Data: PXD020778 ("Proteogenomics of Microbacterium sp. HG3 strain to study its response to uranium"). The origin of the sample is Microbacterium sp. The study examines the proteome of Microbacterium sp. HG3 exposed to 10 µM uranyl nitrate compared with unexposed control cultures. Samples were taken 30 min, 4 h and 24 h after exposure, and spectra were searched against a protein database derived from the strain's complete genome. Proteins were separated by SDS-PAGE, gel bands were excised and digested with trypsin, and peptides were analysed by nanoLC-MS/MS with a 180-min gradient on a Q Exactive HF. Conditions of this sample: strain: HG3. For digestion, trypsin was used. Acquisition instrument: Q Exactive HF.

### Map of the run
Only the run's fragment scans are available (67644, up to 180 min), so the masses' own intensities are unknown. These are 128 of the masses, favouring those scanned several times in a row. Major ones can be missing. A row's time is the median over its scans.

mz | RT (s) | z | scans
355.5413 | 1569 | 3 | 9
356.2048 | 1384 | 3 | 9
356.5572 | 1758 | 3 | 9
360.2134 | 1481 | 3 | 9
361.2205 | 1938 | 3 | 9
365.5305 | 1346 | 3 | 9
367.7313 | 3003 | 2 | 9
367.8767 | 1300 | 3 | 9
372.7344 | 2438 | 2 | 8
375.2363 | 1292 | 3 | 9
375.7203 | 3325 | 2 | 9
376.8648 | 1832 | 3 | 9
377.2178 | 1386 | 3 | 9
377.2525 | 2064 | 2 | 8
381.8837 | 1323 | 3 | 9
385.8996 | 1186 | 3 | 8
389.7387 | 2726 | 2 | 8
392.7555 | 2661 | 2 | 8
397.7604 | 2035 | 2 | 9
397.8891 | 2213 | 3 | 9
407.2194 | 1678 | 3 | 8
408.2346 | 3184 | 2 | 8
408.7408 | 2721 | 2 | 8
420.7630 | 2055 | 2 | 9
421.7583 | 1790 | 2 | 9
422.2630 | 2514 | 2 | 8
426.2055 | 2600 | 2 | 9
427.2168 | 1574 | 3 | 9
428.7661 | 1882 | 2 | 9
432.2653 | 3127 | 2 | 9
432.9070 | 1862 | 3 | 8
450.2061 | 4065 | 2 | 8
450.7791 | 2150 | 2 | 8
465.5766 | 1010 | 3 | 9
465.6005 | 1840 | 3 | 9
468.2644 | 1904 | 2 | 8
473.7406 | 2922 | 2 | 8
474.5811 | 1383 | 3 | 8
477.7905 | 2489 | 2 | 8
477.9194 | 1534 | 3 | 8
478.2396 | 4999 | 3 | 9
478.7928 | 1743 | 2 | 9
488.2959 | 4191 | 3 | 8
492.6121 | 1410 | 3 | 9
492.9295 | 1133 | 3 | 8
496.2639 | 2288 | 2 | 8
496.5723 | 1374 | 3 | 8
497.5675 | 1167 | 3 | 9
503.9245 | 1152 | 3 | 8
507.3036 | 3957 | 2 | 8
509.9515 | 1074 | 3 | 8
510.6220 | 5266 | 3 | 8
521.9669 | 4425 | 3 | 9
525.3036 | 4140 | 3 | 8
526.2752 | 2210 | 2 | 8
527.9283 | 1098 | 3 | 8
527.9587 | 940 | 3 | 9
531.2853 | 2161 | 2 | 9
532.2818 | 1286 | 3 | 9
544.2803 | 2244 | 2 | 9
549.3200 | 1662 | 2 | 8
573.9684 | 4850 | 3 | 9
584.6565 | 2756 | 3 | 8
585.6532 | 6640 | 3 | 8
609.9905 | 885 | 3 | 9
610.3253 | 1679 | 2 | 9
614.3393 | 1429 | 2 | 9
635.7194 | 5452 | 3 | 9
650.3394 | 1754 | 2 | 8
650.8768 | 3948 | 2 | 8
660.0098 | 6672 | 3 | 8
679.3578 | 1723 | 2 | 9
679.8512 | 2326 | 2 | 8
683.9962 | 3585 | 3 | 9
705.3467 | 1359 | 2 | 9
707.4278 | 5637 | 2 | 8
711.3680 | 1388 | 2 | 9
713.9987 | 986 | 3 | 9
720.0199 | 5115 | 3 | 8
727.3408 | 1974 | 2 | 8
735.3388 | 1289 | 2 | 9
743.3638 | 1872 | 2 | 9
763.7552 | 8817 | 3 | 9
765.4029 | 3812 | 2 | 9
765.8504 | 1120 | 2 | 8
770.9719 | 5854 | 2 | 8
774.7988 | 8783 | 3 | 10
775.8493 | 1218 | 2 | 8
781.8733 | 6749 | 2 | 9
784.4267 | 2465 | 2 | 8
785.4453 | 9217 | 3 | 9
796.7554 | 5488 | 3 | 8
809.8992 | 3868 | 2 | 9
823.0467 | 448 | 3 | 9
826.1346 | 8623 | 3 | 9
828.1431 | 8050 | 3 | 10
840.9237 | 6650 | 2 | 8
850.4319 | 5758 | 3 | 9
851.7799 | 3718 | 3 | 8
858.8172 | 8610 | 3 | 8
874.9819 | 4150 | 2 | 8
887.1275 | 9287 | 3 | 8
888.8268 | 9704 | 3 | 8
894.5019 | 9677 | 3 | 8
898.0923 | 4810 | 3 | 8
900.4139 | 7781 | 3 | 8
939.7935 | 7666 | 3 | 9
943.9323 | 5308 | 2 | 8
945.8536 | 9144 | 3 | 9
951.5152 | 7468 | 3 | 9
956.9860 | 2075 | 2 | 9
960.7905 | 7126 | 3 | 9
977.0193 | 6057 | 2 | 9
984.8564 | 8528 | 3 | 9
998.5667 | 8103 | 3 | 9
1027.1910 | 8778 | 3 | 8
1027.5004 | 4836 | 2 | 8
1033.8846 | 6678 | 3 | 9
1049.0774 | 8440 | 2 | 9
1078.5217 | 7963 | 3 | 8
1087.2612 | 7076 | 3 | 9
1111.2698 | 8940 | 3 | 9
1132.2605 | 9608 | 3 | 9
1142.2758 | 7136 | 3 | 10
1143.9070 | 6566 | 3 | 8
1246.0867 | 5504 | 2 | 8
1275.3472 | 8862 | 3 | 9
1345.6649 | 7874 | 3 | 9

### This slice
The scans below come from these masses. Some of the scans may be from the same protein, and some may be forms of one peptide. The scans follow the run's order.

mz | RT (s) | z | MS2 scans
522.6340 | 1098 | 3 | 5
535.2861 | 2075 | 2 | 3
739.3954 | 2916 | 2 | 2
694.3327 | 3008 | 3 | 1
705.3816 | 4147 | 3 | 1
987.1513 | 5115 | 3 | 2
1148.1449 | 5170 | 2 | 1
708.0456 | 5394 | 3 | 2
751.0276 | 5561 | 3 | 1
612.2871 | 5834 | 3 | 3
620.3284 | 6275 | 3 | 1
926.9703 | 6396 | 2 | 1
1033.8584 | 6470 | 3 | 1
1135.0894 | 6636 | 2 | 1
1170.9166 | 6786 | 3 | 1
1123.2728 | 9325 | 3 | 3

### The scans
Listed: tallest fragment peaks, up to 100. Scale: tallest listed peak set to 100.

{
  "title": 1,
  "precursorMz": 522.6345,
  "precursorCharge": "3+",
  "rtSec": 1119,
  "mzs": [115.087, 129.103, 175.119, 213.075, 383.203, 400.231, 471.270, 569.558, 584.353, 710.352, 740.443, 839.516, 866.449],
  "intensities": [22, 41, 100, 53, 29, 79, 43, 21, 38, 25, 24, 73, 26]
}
Match: ALRRDDVGVIAPGAR
Probability: 0.65
Could also be: ALRRDDVGVLAPGAR, 0.20
Mass alone cannot separate the I and L versions.
Source protein: Imidazolonepropionase (hutI, A0ACD4B7A1, Microbacterium maritypicum)
Assigned peaks (top candidate):
- y(1), 175.119
- y(4), 400.231
- y(9), 839.516
- y(5), 471.270
- y(6), 584.353
- y(4)-NH3, 383.203
- b(8)-NH3, 866.449
- y(8), 740.443

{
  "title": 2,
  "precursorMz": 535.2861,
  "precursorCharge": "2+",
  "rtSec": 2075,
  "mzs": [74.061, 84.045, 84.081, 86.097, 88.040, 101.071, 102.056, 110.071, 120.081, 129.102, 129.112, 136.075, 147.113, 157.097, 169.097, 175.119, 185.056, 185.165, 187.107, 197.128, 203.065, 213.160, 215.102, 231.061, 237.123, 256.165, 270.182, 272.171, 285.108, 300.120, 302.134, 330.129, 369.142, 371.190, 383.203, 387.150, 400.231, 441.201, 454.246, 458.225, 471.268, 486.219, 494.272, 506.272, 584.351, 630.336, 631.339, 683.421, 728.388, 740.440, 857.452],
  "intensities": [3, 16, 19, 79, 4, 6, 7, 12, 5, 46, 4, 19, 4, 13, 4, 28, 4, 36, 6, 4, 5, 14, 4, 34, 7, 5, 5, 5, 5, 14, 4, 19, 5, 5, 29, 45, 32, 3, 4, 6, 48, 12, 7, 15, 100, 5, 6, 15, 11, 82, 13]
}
Match: DDVGVIAPGAR
Probability: 0.75
Could also be: DDVGVLAPGAR, 0.25
Mass alone cannot separate the I and L versions.
Source protein: Imidazolonepropionase (hutI, A0ACD4B7A1, Microbacterium maritypicum)
Assigned peaks (top candidate):
- y(6), 584.351
- y(8), 740.440
- Imm-L/I, 86.097
- y(5), 471.268
- int(VG-CO), 129.102
- b(4), 387.150
- int(VI-CO), 185.165
- b(2), 231.061
- y(4), 400.231
- y(4)-NH3, 383.203
- y(1), 175.119
- b(3), 330.129
- y(7), 683.421
- int(VI), 213.160
- int(VG), 157.097
- b(5), 486.219
- a(5), 458.225
- int(DV-CO), 187.107
- int(DVGV), 371.190
- a(2), 203.065
- int(VGV), 256.165
- int(GVI), 270.182
- b(4)-H2O, 369.142
- a(3), 302.134
- int(DV), 215.102
- int(AP), 169.097
- a(1), 88.040

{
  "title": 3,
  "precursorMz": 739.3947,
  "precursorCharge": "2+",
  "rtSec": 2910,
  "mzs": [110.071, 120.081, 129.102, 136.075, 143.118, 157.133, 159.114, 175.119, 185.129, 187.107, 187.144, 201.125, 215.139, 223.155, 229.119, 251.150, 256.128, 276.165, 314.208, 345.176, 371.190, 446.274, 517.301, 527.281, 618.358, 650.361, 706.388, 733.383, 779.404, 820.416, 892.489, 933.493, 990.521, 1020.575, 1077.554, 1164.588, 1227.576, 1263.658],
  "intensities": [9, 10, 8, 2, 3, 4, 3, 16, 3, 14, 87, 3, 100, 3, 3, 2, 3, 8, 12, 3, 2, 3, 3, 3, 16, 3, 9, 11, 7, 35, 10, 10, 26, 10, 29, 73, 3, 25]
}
Match: TLVSSGLSDTAAVTR
Probability: 0.99
Assigned peaks:
- b(2), 215.139
- a(2), 187.144
- y(12), 1164.588
- y(8), 820.416
- y(11), 1077.554
- y(10), 990.521
- y(13), 1263.658
- y(6), 618.358
- y(1), 175.119
- b(3), 314.208
- y(7), 733.383
- y(9), 933.493
- y(2), 276.165
- y(4), 446.274
- b(6)-H2O, 527.281
- int(LS), 201.125
Apparently also in the isolation window: VSGTLKLELAQYR (2+, m/z 739.42): b(2) 187.107, b(4) 345.176, y(5) 650.361, y(6) 779.404, y(7) 892.489

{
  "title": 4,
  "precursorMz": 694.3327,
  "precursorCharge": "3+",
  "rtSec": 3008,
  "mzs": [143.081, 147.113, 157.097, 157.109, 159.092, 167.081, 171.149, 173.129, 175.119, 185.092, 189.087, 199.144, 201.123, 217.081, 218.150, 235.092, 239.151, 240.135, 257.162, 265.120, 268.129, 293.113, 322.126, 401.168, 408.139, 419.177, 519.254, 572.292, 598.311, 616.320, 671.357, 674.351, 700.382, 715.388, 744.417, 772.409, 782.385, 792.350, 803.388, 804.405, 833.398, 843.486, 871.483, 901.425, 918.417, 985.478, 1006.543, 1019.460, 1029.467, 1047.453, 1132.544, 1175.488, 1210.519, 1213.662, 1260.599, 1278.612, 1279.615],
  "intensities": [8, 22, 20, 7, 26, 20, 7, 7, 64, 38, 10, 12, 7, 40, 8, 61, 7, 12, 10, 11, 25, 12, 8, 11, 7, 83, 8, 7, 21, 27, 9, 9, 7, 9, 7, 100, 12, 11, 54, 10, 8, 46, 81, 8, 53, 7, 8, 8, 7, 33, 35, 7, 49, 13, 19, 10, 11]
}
Match: RAWTTVGVYEDERVPSTD
Probability: 0.90
Assigned peaks:
- b(7), 772.409
- y(4), 419.177
- b(8), 871.483
- y(2), 235.092
- y(7), 803.388
- y(8), 918.417
- y(10), 1210.519
- a(8), 843.486
- y(2)-H2O, 217.081
- int(PS), 185.092
- y(9), 1047.453
- b(5), 616.320
- Imm-W, 159.092
- b(5)-H2O, 598.311
- int(PS-H2O), 167.081
- int(VG), 157.097
- b(11)-H2O, 1260.599
- b(13)^2, 782.385
- int(YE), 293.113
- b(11) 13C, 1279.615
- int(YE-CO), 265.120
- y(4)-H2O, 401.168
- b(11), 1278.612
- int(ST), 189.087
- y(6), 674.351
- b(6), 715.388
- y(3), 322.126
- int(TV), 201.123
- int(TV-CO), 173.129
- int(YED), 408.139
- a(7), 744.417
Apparently also in the isolation window: KQLDAWQDWAK (2+, m/z 694.85): y(1) 147.113, y(2) 218.150, b(2) 257.162, y(4) 519.254, y(6) 833.398, b(8) 985.478, y(8) 1019.460, y(9) 1132.544

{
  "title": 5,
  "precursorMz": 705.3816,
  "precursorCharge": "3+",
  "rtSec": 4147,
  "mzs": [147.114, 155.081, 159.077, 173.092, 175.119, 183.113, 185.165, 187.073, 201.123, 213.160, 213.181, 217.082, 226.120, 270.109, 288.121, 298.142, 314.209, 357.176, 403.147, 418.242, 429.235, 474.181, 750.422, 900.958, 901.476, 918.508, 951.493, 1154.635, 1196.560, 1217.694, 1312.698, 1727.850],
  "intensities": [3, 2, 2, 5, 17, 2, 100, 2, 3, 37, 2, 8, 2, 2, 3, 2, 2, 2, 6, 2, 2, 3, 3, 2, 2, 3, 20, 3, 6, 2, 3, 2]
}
Match: IVTDADAVASPRPDASLFLR
Probability: 0.90
Assigned peaks:
- a(2), 185.165
- b(2), 213.160
- y(18)^2, 951.493
- y(1), 175.119
- int(TD), 217.082
- int(TDAD), 403.147
- y(12)-NH3, 1312.698
- int(TDA), 288.121
- y(10)-NH3, 1154.635
- int(VT), 201.123
- y(14)^2, 750.422
- y(8), 918.508
- int(AS), 159.077
- int(ADAV), 357.176
- b(4), 429.235
- int(VT-H2O), 183.113
- int(DA), 187.073
- y(8)-NH3, 901.476
- b(3), 314.209
- y(3)-NH3, 418.242
- int(TDA-H2O), 270.109

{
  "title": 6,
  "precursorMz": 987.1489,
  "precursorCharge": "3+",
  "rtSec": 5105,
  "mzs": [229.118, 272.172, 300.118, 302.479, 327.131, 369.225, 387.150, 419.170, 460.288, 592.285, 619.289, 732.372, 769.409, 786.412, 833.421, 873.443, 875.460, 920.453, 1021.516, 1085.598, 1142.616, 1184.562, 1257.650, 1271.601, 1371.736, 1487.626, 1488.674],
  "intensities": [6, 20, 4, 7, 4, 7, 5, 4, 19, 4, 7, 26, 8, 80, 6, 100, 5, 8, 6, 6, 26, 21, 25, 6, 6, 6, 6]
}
Match: unassigned
Some peaks fit a peptide that may have been co-isolated: RM[+15.9949]DSLLTSTYSSETLDGVLSPNDTLAR (3+, m/z 986.82): b(3) 419.170, y(4) 460.288, b(5) 619.289, b(6) 732.372, y(7) 786.412, b(7) 833.421, y(8) 873.443, b(8) 920.453, y(10) 1085.598, y(11) 1142.616, b(10) 1184.562, y(12) 1257.650, b(11) 1271.601

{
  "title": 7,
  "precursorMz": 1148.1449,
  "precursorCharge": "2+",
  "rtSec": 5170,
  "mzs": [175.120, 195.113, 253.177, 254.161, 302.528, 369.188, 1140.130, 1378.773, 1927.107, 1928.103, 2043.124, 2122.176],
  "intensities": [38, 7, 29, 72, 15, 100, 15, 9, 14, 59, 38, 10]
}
Match: RPDAVLGLATGSTPLPVYQALR
Probability: 0.60
Source protein: Glucosamine-6-phosphate deaminase (nagB, A0ACD4B915, Microbacterium maritypicum), if the peptide is right
Assigned peaks:
- b(3), 369.188
- b(2), 254.161
- y(1), 175.120
- y(19), 1927.107
- y(21)-NH3, 2122.176

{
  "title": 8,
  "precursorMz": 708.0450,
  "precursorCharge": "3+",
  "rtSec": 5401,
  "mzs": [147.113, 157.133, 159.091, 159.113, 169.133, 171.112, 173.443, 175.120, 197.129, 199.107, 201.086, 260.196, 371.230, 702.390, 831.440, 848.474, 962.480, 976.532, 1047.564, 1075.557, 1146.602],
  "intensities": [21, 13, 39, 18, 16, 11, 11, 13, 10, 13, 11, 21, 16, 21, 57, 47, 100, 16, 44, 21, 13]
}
Match: LRGFLDEMLAQGTTTVEIK
Probability: 0.90
Source protein: Imidazolonepropionase (hutI, A0ACD4B7A1, Microbacterium maritypicum)
Assigned peaks:
- b(8), 962.480
- b(7), 831.440
- y(8), 848.474
- y(10), 1047.564
- b(6), 702.390
- b(9), 1075.557
- y(1), 147.113
- y(2), 260.196
- y(3)-H2O, 371.230
- y(9), 976.532
- b(10), 1146.602

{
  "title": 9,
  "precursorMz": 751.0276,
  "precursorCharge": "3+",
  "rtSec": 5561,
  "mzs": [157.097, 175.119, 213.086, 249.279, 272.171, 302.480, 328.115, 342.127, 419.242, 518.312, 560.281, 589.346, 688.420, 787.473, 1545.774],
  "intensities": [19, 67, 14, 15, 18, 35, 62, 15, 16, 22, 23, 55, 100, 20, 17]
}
Match: YGVAADEAASAPDDMVVAVFPR
Probability: 0.80
Could also be: YGVAGDDAVAAPDDM[+15.9949]VVAVFPR, 0.05
Another sequence also explains some of the peaks.
Assigned peaks (top candidate):
- y(6), 688.420
- y(1), 175.119
- int(PDD), 328.115
- y(5), 589.346
- y(4), 518.312
- y(7), 787.473
- int(GV), 157.097
- y(2), 272.171
- y(15), 1545.774
- y(3), 419.242
- int(PD), 213.086

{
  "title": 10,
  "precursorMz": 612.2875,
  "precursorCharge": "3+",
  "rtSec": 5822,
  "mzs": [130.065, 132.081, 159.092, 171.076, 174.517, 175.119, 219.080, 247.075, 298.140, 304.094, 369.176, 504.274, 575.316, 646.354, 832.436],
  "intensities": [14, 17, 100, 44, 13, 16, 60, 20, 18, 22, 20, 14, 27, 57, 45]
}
Match: DMGMTPAEAVWAATAGGAK
Probability: 0.90
Source protein: Imidazolonepropionase (hutI, A0ACD4B7A1, Microbacterium maritypicum)
Assigned peaks:
- Imm-W, 159.092
- a(2), 219.080
- y(8), 646.354
- y(9), 832.436
- y(7), 575.316
- b(3), 304.094
- int(PAEA), 369.176
- b(2), 247.075
- int(PAE), 298.140
- y(6), 504.274

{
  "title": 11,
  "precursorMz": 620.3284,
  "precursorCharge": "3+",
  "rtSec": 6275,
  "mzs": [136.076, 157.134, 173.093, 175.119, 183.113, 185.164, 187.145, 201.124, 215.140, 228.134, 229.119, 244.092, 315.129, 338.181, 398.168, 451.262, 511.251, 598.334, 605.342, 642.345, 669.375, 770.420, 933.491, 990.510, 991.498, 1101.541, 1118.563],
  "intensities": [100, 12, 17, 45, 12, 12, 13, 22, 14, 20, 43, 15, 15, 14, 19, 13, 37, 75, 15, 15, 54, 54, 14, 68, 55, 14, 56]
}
Match: IDAGATLVQGYTAFLYR
Probability: 0.85
Could also be: LDAGATLVQGYTAFLYR, 0.10
Mass alone cannot separate the I and L versions.
Assigned peaks (top candidate):
- Imm-Y, 136.076
- y(4), 598.334
- y(8), 990.510
- y(9), 1118.563
- y(5), 669.375
- y(6), 770.420
- y(1), 175.119
- b(2), 229.119
- b(6)-H2O, 511.251
- a(2), 201.124
- int(VQ), 228.134
- int(AT), 173.093
- b(7), 642.345
- int(DAG), 244.092
- int(DAGA), 315.129
- int(TL), 215.140
- y(2), 338.181
- y(7), 933.491
- y(9)-NH3, 1101.541
- y(3), 451.262
- int(TL-CO), 187.145

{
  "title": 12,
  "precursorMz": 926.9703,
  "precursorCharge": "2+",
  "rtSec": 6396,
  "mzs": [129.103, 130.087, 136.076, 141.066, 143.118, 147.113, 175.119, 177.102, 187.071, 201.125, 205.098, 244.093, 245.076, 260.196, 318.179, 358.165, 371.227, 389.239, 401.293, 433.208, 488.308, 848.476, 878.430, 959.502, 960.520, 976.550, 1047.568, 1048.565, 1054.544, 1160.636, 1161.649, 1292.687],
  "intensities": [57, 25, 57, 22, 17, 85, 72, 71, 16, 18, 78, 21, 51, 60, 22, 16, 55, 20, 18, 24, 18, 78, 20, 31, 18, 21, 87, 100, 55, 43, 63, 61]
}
Against scan 8, the neutral mass is about 269.19 Da lighter. Recurring here: that scan's y(1), y(2), y(8) and y(10). Shifted by that mass: that scan's b(6) to 433.208 (b(4) here).
Match: GFLDEMLAQGTTTVEIK
Probability: 0.99
Source protein: Imidazolonepropionase (hutI, A0ACD4B7A1, Microbacterium maritypicum)
Assigned peaks:
- y(10) 13C, 1048.565
- y(10), 1047.568
- y(1), 147.113
- b(2), 205.098
- y(8), 848.476
- a(2), 177.102
- y(2), 260.196
- y(1)-H2O, 129.103
- y(3)-H2O, 371.227
- int(DE), 245.076
- y(9)-NH3, 959.502
- y(1)-NH3, 130.087
- b(4), 433.208
- b(3), 318.179
- y(3), 389.239
- int(TV), 201.125
- y(4), 488.308

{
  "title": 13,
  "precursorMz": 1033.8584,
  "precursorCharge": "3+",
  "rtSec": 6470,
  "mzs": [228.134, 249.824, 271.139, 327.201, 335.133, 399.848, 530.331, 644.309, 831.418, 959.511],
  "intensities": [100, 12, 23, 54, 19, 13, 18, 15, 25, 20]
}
Match: NLVGNYITSLDM[+15.9949]AGC[+57.0215]SVTLLKADDELLR picked at isotope +2
Probability: 0.55
Source protein: phosphoenolpyruvate--glycerone phosphotransferase (dhaK, A0AAJ6AQX5, Microbacterium maritypicum), if the peptide is right
Assigned peaks:
- b(2), 228.134
- b(3), 327.201
- y(7), 831.418
- int(VGN), 271.139
- y(8), 959.511
- int(GNY), 335.133
- y(4), 530.331

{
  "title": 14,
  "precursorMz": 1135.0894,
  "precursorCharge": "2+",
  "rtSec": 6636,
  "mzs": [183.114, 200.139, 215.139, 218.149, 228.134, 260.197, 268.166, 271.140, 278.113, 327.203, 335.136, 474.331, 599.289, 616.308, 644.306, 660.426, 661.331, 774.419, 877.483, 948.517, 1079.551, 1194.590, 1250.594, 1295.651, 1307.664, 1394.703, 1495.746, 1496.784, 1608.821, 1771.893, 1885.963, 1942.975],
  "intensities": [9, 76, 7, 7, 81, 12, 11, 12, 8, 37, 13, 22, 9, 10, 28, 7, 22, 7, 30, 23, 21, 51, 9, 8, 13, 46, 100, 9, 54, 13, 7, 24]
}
Match: NLVGNYITSLDMAGC[+57.0215]SVTLLK
Probability: 0.90
Source protein: phosphoenolpyruvate--glycerone phosphotransferase (dhaK, A0AAJ6AQX5, Microbacterium maritypicum)
Assigned peaks:
- y(14), 1495.746
- b(2), 228.134
- a(2), 200.139
- y(15), 1608.821
- y(11), 1194.590
- y(13), 1394.703
- b(3), 327.203
- y(8), 877.483
- b(6)-NH3, 644.306
- y(18), 1942.975
- y(9), 948.517
- y(4), 474.331
- b(6), 661.331
- y(10), 1079.551
- y(12), 1307.664
- y(16), 1771.893
- int(GNY), 335.136
- int(VGN), 271.140
- y(2), 260.197
- int(NY), 278.113
- y(6), 660.426
- y(17), 1885.963
- b(7), 774.419
- int(IT), 215.139

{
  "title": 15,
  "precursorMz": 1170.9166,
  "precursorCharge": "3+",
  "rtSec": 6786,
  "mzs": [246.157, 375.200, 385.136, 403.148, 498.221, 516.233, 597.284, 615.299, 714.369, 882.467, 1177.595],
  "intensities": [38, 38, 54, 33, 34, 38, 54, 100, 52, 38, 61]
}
Match: EASDLVVVSLFVNPTQFGANEDLSAYPRDEAR picked at isotope +1
Probability: 0.55
Assigned peaks:
- b(6), 615.299
- y(10), 1177.595
- b(6)-H2O, 597.284
- b(4)-H2O, 385.136
- b(7), 714.369
- y(3), 375.200
- b(5), 516.233
- y(2), 246.157
- b(9)-H2O, 882.467
- b(5)-H2O, 498.221
- b(4), 403.148

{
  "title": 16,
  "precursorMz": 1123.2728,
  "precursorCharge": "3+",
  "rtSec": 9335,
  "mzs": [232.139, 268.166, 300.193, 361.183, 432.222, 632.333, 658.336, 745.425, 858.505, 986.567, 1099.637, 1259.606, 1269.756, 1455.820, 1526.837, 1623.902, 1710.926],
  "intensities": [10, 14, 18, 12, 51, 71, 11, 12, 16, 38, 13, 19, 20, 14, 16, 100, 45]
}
Match: SLVQETQESSAVLATLSPAGEGLLQLISLAERG
Probability: 0.99
Assigned peaks:
- y(16), 1623.902
- y(6), 632.333
- y(4), 432.222
- y(17), 1710.926
- y(9), 986.567
- y(12), 1269.756
- b(12), 1259.606
- b(3), 300.193
- y(15), 1526.837
- y(8), 858.505
- y(14), 1455.820
- y(10), 1099.637
- y(3), 361.183
- y(7), 745.425
- b(6), 658.336
- y(2), 232.139

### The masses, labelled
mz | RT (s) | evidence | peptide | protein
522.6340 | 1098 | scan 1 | ALRRDDVGVIAPGAR (I or L uncertain) | hutI
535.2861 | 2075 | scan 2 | DDVGVIAPGAR (I or L uncertain) | hutI
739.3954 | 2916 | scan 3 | TLVSSGLSDTAAVTR | -
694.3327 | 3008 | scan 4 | RAWTTVGVYEDERVPSTD | -
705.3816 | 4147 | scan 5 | IVTDADAVASPRPDASLFLR | -
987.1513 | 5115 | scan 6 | unlabelled | -
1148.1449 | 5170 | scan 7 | RPDAVLGLATGSTPLPVYQALR (uncertain) | nagB, if the peptide is right
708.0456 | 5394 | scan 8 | LRGFLDEMLAQGTTTVEIK | hutI
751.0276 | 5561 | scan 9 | YGVAADEAASAPDDMVVAVFPR (uncertain) | -
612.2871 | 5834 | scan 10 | DMGMTPAEAVWAATAGGAK | hutI
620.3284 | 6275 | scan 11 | IDAGATLVQGYTAFLYR | -
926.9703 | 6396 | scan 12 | GFLDEMLAQGTTTVEIK | hutI
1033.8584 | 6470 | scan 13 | NLVGNYITSLDM[+15.9949]AGC[+57.0215]SVTLLKADDELLR picked at isotope +2 (uncertain) | dhaK, if the peptide is right
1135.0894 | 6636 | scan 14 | NLVGNYITSLDMAGC[+57.0215]SVTLLK | dhaK
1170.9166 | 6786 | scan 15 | EASDLVVVSLFVNPTQFGANEDLSAYPRDEAR picked at isotope +1 (uncertain) | -
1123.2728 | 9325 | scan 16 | SLVQETQESSAVLATLSPAGEGLLQLISLAERG | -

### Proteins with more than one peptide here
- Scans 1, 2, 8, 10 and 12: 5 peptides of Imidazolonepropionase (hutI, A0ACD4B7A1, Microbacterium maritypicum). These scans cover residues 114-132 and 320-353 of its 387 residues.